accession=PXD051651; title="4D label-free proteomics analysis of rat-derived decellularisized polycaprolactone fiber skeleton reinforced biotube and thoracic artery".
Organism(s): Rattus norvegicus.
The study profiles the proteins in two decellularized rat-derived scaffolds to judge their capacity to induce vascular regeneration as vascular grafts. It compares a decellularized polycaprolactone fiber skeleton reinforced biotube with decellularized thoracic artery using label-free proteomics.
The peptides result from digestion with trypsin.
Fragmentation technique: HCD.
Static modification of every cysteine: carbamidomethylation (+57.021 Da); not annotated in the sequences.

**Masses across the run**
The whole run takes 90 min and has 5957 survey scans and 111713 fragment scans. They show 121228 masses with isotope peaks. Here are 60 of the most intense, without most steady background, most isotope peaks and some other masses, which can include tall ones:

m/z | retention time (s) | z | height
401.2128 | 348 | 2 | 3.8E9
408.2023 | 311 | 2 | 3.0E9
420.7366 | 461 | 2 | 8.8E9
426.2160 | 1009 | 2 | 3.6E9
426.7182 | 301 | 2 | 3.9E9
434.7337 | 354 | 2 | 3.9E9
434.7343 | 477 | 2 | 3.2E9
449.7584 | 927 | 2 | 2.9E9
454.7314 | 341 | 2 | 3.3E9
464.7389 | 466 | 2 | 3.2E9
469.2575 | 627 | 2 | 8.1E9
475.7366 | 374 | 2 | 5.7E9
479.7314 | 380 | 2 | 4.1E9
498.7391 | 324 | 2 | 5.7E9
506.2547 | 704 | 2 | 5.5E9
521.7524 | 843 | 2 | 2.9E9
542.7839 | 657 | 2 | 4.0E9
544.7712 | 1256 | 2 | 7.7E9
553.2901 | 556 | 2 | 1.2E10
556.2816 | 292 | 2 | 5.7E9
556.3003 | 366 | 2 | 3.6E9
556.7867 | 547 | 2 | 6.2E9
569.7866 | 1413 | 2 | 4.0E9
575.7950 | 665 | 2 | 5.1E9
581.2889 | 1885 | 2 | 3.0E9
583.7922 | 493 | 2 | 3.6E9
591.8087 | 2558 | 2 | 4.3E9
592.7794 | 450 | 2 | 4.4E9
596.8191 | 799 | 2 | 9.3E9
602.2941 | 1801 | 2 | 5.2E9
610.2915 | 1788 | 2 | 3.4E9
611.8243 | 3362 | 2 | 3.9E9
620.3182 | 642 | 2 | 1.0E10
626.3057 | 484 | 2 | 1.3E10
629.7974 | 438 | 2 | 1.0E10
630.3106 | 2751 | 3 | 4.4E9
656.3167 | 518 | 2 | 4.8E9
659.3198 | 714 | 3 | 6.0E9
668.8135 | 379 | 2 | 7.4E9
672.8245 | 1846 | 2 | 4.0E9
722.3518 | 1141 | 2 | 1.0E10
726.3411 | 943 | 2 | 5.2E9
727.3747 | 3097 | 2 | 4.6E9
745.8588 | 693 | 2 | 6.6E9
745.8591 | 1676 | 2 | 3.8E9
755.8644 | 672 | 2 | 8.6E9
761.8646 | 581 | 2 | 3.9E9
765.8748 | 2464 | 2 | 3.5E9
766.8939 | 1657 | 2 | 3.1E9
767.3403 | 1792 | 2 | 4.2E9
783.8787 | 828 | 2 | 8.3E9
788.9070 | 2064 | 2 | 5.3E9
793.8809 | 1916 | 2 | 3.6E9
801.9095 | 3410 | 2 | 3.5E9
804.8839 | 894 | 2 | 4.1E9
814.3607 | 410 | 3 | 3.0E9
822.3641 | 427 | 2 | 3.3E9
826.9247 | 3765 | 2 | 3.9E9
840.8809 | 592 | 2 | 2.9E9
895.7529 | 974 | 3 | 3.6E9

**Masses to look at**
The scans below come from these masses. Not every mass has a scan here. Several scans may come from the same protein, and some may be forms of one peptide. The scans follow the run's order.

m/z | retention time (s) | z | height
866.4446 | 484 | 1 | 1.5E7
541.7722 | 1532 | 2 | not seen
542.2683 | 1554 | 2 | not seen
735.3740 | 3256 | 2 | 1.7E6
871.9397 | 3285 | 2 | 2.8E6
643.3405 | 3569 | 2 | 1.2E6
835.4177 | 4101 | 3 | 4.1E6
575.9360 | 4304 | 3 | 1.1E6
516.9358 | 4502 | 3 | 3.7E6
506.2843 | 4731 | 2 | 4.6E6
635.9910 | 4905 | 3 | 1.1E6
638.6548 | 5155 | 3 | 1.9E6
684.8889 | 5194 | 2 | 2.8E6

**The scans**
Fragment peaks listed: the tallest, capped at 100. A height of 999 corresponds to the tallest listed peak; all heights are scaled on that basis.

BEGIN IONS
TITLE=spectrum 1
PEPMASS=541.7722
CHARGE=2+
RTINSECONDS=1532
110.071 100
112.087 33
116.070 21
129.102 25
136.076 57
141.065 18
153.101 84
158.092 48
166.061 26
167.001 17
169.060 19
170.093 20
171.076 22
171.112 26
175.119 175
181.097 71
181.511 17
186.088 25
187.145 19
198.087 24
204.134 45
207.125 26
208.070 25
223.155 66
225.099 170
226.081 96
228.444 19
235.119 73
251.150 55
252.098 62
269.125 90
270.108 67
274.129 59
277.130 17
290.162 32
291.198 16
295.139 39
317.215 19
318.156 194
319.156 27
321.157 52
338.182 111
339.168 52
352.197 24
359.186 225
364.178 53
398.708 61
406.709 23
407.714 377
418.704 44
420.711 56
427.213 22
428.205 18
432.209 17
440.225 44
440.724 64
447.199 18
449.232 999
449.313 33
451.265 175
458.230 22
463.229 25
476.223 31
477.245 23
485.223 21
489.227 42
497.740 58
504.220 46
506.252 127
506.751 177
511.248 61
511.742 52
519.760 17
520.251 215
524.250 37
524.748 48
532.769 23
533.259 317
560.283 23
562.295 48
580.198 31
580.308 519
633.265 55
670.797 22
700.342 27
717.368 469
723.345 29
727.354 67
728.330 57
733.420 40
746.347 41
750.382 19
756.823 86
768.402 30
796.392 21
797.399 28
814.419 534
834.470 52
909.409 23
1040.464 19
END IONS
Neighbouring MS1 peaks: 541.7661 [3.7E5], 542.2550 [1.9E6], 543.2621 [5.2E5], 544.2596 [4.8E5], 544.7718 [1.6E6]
Explained peaks: y1 +R at 175.119 | y2 +Y at 338.182 | y3 +I at 451.265 | y4 +E at 580.308 | b2 +HP at 235.119 | y1-NH3 at 158.092 | y2-NH3 at 321.157 | y4-H2O at 562.295 | y5-NH3++ at 339.168 | b5-H2O at 485.223 | b7-H2O at 727.354 | b7-NH3 at 728.330 | b7-H2O++ at 364.178 | a2 at 207.125 | precursor-H2O++ at 532.769 | precursor-NH3++ at 533.259 | internal PGN at 269.125 | internal PGNEI at 511.248 | immonium H at 110.071 | immonium R-NH3 at 112.087 | immonium Y at 136.076
Shortlist:
  HPPGNEIYR: 0.95

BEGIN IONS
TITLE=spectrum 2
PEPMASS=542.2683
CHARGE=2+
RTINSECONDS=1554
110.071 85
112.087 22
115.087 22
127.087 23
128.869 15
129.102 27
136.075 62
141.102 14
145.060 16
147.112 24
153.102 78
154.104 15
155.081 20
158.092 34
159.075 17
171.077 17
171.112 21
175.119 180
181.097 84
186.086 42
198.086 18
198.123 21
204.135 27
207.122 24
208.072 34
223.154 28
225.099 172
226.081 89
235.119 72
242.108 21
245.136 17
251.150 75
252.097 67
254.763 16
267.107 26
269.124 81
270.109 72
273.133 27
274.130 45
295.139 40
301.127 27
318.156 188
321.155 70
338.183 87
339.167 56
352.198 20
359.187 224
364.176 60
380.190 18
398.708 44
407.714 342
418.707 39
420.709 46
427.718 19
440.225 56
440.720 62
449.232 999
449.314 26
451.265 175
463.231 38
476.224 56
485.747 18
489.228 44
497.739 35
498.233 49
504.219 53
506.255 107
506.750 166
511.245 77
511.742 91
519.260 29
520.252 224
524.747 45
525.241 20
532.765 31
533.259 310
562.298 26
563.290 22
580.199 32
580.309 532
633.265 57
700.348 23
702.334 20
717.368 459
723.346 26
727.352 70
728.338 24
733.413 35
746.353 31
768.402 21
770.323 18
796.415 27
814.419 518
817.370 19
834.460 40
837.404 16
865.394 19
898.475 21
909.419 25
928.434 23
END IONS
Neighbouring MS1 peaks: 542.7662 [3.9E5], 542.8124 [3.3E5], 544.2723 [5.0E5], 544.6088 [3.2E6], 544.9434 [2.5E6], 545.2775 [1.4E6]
Explained peaks: y1 +R at 175.119 | y2 +Y at 338.183 | y3 +I at 451.265 | y4 +E at 580.309 | b2 +HP at 235.119 | b5 +PGD at 504.219 | b6 +E at 633.265 | b7 +I at 746.353 | b8 +Y at 909.419 | y1-NH3 at 158.092 | y2-NH3 at 321.155 | y4-H2O at 562.298 | y4-NH3 at 563.290 | y5-H2O++ at 339.167 | b7-H2O at 728.338 | a2 at 207.122 | a5 at 476.224 | precursor-H2O++ at 533.259 | internal PGD at 270.109 | immonium H at 110.071 | immonium R-NH3 at 112.087 | immonium Y at 136.075
Shortlist:
  HPPGDEIYR: 0.60

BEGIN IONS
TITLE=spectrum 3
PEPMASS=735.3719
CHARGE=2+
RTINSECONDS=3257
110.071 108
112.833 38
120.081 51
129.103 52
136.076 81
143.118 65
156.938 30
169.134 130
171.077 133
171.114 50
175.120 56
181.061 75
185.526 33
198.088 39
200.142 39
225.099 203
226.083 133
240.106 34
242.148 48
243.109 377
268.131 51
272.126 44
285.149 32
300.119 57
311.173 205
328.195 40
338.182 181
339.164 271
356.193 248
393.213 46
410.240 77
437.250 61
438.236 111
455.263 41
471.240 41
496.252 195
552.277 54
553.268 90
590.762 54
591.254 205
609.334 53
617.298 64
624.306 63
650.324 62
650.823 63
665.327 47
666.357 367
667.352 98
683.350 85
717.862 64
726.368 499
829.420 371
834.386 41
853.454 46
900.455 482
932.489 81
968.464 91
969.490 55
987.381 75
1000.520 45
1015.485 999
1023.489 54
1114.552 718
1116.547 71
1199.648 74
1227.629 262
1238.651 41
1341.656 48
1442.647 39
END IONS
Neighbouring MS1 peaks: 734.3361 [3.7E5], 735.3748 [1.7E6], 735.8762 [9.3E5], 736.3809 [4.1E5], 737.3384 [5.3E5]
Explained peaks: y1 +R at 175.120 | y2 +Y at 338.182 | y4 +GT at 496.252 | y5 +I at 609.334 | y6 +G at 666.357 | y7 +Y at 829.420 | y8 +A at 900.455 | y9 +D at 1015.485 | y10 +V at 1114.552 | y11 +I at 1227.629 | b2 +QN at 243.109 | b3 +I at 356.193 | b4 +V at 455.263 | b2-H2O at 225.099 | b2-NH3 at 226.083 | b3-NH3 at 339.164 | b4-H2O at 437.250 | b4-NH3 at 438.236 | b5-H2O at 552.277 | a3 at 328.195 | precursor-H2O++ at 726.368 | internal GI-CO at 143.118 | internal GI at 171.114 | immonium Y at 136.076
Shortlist:
  QNIVDAYGIGTYR: 0.99

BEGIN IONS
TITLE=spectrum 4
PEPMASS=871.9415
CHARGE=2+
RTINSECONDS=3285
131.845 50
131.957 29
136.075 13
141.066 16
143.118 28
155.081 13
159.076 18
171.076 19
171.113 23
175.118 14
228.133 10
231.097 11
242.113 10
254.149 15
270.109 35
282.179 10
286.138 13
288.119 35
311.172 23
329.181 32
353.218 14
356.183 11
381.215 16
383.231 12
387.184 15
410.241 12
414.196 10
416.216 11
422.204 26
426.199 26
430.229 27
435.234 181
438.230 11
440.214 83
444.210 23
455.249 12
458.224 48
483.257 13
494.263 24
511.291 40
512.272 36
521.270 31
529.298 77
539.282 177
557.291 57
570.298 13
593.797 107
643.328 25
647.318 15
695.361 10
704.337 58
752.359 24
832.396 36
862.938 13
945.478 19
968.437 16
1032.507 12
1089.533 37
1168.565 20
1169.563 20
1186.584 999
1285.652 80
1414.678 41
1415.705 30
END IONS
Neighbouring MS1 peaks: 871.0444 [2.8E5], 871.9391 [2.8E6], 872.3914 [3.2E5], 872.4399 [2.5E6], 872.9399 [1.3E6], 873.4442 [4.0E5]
Explained peaks: y1 +R at 175.118 | y3 +PY at 435.234 | y5 +PD at 647.318 | y6 +G at 704.337 | y7 +Q at 832.396 | y8 +L at 945.478 | y9 +S at 1032.507 | y10 +G at 1089.533 | y11 +P at 1186.584 | y11++ at 593.797 | y12 +V at 1285.652 | y12++ at 643.328 | y13 +E at 1414.678 | b2 +GL at 171.113 | b3 +G at 228.133 | b4 +T at 329.181 | b5 +E at 458.224 | b6 +V at 557.291 | y11-H2O at 1168.565 | y11-NH3 at 1169.563 | b4-H2O at 311.172 | b5-H2O at 440.214 | b6-H2O at 539.282 | a2 at 143.118 | a5 at 430.229 | a6 at 529.298 | precursor-H2O++ at 862.938 | internal GT-H2O at 141.066 | internal PG at 155.081 | internal GT at 159.076 | internal TE at 231.097 | internal PGS at 242.113 | internal VPG at 254.149 | internal GPD at 270.109 | internal GTE at 288.119 | internal GTEV at 387.184 | internal PGSLQ at 483.257 | immonium Y at 136.075
Shortlist:
  GLGTEVPGSLQGPDPYR: 0.99

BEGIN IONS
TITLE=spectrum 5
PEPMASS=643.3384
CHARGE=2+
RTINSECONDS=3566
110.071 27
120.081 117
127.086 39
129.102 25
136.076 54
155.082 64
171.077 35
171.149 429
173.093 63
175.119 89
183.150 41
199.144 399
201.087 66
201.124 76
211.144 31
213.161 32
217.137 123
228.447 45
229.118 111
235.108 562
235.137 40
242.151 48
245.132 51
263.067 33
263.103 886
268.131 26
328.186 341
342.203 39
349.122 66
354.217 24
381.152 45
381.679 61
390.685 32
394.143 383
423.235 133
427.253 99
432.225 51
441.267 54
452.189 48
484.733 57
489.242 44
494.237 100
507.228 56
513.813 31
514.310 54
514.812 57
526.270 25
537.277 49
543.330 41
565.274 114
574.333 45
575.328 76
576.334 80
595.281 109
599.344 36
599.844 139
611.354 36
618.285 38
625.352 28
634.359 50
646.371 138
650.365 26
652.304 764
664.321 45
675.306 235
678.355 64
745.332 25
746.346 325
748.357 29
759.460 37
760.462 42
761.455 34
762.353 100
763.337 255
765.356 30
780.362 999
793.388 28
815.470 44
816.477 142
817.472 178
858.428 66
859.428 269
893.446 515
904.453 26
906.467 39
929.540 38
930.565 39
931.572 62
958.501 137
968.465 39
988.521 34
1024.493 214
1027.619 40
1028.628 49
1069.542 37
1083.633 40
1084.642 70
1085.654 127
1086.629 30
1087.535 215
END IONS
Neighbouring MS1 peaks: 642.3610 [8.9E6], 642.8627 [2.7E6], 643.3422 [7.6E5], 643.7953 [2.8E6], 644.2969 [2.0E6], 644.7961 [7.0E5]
Explained peaks: y3 +HLY at 432.225 | y4 +G at 489.242 | y5 +E at 618.285 | y6 +G at 675.306 | y7 +A at 746.346 | y8 +L at 859.428 | y9 +V at 958.501 | y10 +E at 1087.535 | b2 +VV at 199.144 | b3 +E at 328.186 | b4 +V at 427.253 | y10-H2O at 1069.542 | a2 at 171.149 | internal LAG at 242.151 | internal EVL at 342.203 | internal GEGH at 381.152 | internal VEVL at 441.267 | immonium H at 110.071 | immonium Y at 136.076
Shortlist:
  VVEVLAGEGHLY: 0.90

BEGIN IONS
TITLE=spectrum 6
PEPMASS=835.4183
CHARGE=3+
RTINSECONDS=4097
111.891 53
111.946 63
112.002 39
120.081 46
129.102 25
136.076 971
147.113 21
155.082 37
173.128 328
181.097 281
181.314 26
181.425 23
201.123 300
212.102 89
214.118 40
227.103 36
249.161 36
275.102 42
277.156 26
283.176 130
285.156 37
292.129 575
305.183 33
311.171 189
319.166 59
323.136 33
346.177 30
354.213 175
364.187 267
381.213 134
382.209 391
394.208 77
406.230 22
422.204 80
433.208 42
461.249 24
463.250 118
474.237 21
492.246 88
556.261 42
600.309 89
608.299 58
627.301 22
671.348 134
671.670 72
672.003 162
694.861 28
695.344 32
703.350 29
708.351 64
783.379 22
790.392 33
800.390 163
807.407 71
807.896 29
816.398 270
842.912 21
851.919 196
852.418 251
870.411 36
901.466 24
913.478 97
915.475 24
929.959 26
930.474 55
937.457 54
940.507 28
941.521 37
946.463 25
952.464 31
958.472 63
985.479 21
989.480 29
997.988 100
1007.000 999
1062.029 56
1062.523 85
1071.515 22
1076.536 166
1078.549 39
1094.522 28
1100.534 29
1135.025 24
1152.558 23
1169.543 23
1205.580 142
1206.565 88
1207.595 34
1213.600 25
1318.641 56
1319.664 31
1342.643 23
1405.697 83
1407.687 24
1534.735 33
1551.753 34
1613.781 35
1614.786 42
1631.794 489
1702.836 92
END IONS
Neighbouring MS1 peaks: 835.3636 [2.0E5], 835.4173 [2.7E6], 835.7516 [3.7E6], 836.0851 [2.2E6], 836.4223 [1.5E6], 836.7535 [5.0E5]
Explained peaks: y1 +K at 147.113 | y3 +GT at 305.183 | y4 +T at 406.230 | y5 +G at 463.250 | y6 +H at 600.309 | y7 +A at 671.348 | y8 +E at 800.390 | y9 +I at 913.478 | y10 +Y at 1076.536 | y11 +E at 1205.580 | y13 +SL at 1405.697 | y14 +E at 1534.735 | y15 +P at 1631.794 | y15++ at 816.398 | y16 +A at 1702.836 | y16++ at 851.919 | y18++ +GV at 929.959 | y19++ +G at 958.472 | y20++ +P at 1007.000 | y22++ +YQ at 1152.558 | b2 +SL at 201.123 | b3 +Y at 364.187 | b4 +Q at 492.246 | b21++ at 1100.534 | y1-H2O at 129.102 | y15-H2O at 1613.781 | y16-H2O++ at 842.912 | y20-H2O++ at 997.988 | y21-H2O++ at 1062.029 | y21-NH3++ at 1062.523 | b3-H2O at 346.177 | b4-H2O at 474.237 | b12-NH3 at 1169.543 | a2 at 173.128 | internal PG at 155.082 | internal PGG at 212.102 | internal GGV at 214.118 | internal PE at 227.103 | internal LY-CO at 249.161 | internal LY at 277.156 | internal GGVA at 285.156 | internal YQ at 292.129 | internal PGGV at 311.171 | internal PGGVA at 382.209 | internal PESLE at 556.261 | immonium Y at 136.076 | y16++ isotope at 852.418 | y15-H2O isotope at 1614.786
Shortlist:
  SLYQPGGVAPESLEYIEAHGTGTK: 0.99

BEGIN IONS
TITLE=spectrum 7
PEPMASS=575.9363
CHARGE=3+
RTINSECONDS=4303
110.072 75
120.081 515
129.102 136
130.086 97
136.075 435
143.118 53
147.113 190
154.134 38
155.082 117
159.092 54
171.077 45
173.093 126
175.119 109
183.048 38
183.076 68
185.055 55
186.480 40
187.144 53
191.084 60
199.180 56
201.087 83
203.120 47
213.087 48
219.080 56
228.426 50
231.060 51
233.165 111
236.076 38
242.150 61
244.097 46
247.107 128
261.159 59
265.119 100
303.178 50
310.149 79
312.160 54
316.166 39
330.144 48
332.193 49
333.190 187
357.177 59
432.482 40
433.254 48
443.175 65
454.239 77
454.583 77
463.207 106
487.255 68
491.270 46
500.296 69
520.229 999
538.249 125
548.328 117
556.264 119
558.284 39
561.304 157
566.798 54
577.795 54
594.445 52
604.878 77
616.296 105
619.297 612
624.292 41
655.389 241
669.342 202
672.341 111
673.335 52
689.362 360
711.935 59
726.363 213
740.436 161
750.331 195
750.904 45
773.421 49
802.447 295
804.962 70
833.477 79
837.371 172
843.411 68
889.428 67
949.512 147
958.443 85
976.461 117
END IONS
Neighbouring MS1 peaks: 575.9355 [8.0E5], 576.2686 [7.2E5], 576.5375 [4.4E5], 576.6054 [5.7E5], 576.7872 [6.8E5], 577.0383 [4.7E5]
Explained peaks: y1 +R at 175.119 | y2 +Q at 303.178 | y3 +C at 463.207 | y4 +G at 520.229 | y5 +V at 619.297 | y5++ at 310.149 | y6 +M at 750.331 | y7 +S at 837.371 | b2 +DP at 213.087 | b4 +ET at 443.175 | b5 +L at 556.264 | b6 +L at 669.342 | b7 +G at 726.363 | b8 +Y at 889.428 | b9 +S at 976.461 | b5-H2O at 538.249 | b9-H2O at 958.443 | immonium Y at 136.075
Shortlist:
  DPETLLGYSMVGCQR: 0.99
Probably mixed in: EAFLQEVWK, charge 2, m/z 575.30; its peaks: y1 at 147.113 | b2 at 201.087 | y2 at 333.190 | y4 at 561.304 | y5 at 689.362 | y6 at 802.447 | y7 at 949.512

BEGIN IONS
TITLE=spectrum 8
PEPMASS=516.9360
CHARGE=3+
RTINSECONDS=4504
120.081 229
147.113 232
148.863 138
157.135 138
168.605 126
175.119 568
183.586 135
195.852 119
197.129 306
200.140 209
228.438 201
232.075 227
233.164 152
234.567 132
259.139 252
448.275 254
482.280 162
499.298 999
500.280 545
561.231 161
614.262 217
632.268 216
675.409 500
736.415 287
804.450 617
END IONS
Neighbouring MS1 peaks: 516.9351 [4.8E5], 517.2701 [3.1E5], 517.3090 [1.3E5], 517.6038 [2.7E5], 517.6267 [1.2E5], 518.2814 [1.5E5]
Explained peaks: y1 +K at 147.113 | y4 +STL at 448.275 | y6 +NL at 675.409 | y7 +E at 804.450 | b2 +AC at 232.075 | b5 +IDT at 561.231 | b6 +A at 632.268 | b6-H2O at 614.262
Shortlist:
  ACIDTALENLSTLK: 0.99

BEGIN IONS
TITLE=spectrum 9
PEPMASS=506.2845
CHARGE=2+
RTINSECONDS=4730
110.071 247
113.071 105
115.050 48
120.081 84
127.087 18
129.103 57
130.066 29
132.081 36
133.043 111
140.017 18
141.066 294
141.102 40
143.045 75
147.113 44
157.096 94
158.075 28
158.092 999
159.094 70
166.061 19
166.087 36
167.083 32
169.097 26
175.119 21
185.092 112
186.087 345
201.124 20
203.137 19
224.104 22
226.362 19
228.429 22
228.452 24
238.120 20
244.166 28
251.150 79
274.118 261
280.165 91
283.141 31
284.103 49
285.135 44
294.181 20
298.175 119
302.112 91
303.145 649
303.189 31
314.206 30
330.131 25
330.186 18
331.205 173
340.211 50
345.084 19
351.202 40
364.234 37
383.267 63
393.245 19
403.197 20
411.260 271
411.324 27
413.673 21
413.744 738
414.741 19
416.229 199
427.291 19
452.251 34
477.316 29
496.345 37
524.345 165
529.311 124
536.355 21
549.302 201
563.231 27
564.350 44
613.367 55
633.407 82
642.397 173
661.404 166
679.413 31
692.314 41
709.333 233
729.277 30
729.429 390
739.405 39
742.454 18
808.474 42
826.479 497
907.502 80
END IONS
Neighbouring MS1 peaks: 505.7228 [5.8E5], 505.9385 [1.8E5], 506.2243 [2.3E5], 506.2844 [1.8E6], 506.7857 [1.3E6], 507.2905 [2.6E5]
Explained peaks: y1 +F at 166.087 | y2 +H at 303.145 | y3 +I at 416.229 | y4 +L at 529.311 | y5 +L at 642.397 | y6 +S at 729.429 | y7 +P at 826.479 | y7++ at 413.744 | b2 +NA at 186.087 | b3 +P at 283.141 | y2-H2O at 285.135 | y7-H2O at 808.474 | b8-H2O++ at 414.741 | a2 at 158.092 | internal AP-CO at 141.102 | internal PS-CO at 157.096 | internal PS-H2O at 167.083 | internal AP at 169.097 | internal PS at 185.092 | internal SL at 201.124 | internal IH at 251.150 | internal PSL-H2O at 280.165 | internal PSL at 298.175 | internal SLL at 314.206 | internal LIH at 364.234 | internal PSLL at 411.260 | internal SLLI at 427.291 | internal LLIH at 477.316 | internal PSLLI at 524.345 | internal PSLLIH at 661.404 | immonium H at 110.071 | immonium F at 120.081 | a2 isotope at 159.094
Shortlist:
  NAPSLLIHF: 0.99

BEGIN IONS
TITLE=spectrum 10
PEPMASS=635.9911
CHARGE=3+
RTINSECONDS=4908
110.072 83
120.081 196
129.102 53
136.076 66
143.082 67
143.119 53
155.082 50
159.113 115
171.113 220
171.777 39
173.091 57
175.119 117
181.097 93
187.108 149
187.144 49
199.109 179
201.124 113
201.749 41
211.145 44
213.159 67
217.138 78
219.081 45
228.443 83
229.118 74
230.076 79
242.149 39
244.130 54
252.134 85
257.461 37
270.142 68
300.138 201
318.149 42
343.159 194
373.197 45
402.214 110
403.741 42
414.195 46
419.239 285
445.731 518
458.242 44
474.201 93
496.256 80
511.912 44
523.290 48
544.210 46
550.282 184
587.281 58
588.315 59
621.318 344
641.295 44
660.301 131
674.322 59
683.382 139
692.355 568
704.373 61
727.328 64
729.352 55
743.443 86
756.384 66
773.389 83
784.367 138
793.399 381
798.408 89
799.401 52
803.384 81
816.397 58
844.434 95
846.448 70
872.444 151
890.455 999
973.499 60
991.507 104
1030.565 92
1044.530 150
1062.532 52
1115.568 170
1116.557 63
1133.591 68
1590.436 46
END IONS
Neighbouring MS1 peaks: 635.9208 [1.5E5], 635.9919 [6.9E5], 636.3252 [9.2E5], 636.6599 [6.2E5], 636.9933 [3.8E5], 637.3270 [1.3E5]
Explained peaks: y1 +R at 175.119 | y3 +PF at 419.239 | y4 +M at 550.282 | y5 +A at 621.318 | y6 +A at 692.355 | y7 +T at 793.399 | y8 +P at 890.455 | y8++ at 445.731 | y9 +T at 991.507 | y9++ at 496.256 | y10 +A at 1062.532 | y11 +A at 1133.591 | b2 +VS at 187.108 | b3 +M at 318.149 | b6 +LND at 660.301 | b7 +I at 773.389 | b8 +A at 844.434 | y3-NH3 at 402.214 | y8-H2O at 872.444 | y9-H2O at 973.499 | y10-H2O at 1044.530 | y11-H2O at 1115.568 | y11-NH3 at 1116.557 | b3-H2O at 300.138 | a2 at 159.113 | internal AA at 143.082 | internal AT-H2O at 155.082 | internal TP-CO at 171.113 | internal AT at 173.091 | internal TP-H2O at 181.097 | internal TP at 199.109 | internal DI-CO at 201.124 | internal SM at 219.081 | internal DI at 229.118 | internal ND at 230.076 | internal AAT at 244.130 | internal LND at 343.159 | internal MLND at 474.201 | immonium F at 120.081
Shortlist:
  VSMLNDIAATPTAAMPFR: 0.99

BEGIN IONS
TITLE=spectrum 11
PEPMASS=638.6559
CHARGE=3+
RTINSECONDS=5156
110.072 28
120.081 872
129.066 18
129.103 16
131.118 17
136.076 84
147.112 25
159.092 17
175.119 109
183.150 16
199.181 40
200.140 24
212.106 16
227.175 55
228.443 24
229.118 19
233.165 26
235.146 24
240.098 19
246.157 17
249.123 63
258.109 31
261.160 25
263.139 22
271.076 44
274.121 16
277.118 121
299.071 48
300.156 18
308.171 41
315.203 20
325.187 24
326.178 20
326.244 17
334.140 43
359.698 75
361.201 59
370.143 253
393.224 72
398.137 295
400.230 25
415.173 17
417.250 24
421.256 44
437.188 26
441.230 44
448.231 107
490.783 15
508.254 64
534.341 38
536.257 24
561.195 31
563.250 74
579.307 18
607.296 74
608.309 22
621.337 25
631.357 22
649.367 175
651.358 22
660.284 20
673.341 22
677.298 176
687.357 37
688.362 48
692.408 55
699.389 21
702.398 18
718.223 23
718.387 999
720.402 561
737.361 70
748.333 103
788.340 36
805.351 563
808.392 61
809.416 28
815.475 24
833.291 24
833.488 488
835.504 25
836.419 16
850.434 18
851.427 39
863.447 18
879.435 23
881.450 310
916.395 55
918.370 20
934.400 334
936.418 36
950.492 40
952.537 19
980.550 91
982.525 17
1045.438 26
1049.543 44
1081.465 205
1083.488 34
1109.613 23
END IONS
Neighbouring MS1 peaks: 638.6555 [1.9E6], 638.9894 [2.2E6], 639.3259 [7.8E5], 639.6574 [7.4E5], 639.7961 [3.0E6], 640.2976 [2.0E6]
Explained peaks: y1 +R at 175.119 | y2 +W at 361.201 | y3 +S at 448.231 | y4 +D at 563.250 | y5 +N at 677.298 | y6 +A at 748.333 | y7 +G at 805.351 | y8 +E at 934.400 | y9 +F at 1081.465 | b3 +HGI at 308.171 | b4 +L at 421.256 | b5 +L at 534.341 | b6 +D at 649.367 | b6++ at 325.187 | b7 +A at 720.402 | b8 +L at 833.488 | b8++ at 417.250 | b9 +F at 980.550 | b9++ at 490.783 | b10 +E at 1109.613 | y7-NH3 at 788.340 | y8-H2O at 916.395 | y15-H2O++ at 851.427 | b6-H2O at 631.357 | b7-H2O at 702.398 | b8-H2O at 815.475 | a7 at 692.408 | internal GA at 129.066 | internal IL-CO at 199.181 | internal IL at 227.175 | internal LD at 229.118 | internal LF-CO at 233.165 | internal EGA-H2O at 240.098 | internal FE-CO at 249.123 | internal EGA at 258.109 | internal LF at 261.160 | internal SW at 274.121 | internal FE at 277.118 | internal LDA at 300.156 | internal FEG at 334.140 | immonium H at 110.072 | immonium F at 120.081 | immonium W at 159.092
Shortlist:
  HGILLDALFEGANDSWR: 0.99

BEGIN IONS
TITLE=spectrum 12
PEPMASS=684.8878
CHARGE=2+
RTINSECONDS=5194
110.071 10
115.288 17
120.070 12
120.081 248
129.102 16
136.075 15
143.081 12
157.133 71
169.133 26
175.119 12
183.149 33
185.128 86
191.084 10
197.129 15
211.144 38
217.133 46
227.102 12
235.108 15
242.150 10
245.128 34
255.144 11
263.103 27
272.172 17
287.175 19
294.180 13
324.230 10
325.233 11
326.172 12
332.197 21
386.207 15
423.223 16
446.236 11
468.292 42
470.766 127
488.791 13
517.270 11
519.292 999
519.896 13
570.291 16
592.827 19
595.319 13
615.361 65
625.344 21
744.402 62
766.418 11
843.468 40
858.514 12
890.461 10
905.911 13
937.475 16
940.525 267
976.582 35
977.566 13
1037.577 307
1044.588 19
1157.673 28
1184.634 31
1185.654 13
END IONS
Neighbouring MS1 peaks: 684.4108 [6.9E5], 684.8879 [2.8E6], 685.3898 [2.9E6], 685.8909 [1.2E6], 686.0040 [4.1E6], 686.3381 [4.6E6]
Explained peaks: y1 +R at 175.119 | y2 +P at 272.172 | y4 +PV at 468.292 | y5 +F at 615.361 | y6 +E at 744.402 | y7 +V at 843.468 | y8 +P at 940.525 | y8++ at 470.766 | y9 +P at 1037.577 | y9++ at 519.292 | y10++ +F at 592.827 | b2 +AL at 185.128 | b3 +F at 332.197 | y2-NH3 at 255.144 | a2 at 157.133 | internal PV-CO at 169.133 | internal PV at 197.129 | internal FP-CO at 217.133 | internal FP at 245.128 | internal PPV at 294.180 | internal PVE at 326.172 | internal PPVE at 423.223 | internal PPVEF at 570.291 | immonium F at 120.081
Shortlist:
  ALFPPVEFPVPR: 0.99

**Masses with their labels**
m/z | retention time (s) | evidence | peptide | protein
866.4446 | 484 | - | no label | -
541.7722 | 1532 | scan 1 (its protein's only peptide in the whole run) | HPPGNEIYR | Kat5 (rests on one peptide)
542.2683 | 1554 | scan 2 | HPPGDEIYR (uncertain) | -
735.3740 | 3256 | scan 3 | QNIVDAYGIGTYR | Atp6v0a1
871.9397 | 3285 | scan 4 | GLGTEVPGSLQGPDPYR | Tmem205
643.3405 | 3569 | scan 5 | VVEVLAGEGHLY | Fasn
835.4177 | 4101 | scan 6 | SLYQPGGVAPESLEYIEAHGTGTK | Fasn
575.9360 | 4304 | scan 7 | DPETLLGYSMVGCQR | Fasn
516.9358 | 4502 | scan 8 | ACIDTALENLSTLK | Fasn
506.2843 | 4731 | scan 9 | NAPSLLIHF | Atp6v0a1
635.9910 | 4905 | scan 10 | VSMLNDIAATPTAAMPFR | Fasn
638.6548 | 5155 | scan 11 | HGILLDALFEGANDSWR | Fasn
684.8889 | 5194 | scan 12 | ALFPPVEFPVPR | Fasn

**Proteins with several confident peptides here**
- Scans 3 and 9: 2 peptides of V-type proton ATPase 116 kDa subunit a 1 (Atp6v0a1, P25286). These scans cover residues 375-387 and 605-613 of its 838 residues.
- Scans 5, 6, 7, 8, 10, 11 and 12: 7 peptides of Fatty acid synthase (Fasn, P12785). These scans cover residues 123-137, 275-298, 451-468, 814-825, 1221-1234, 1237-1248 and 1786-1802 of its 2505 residues.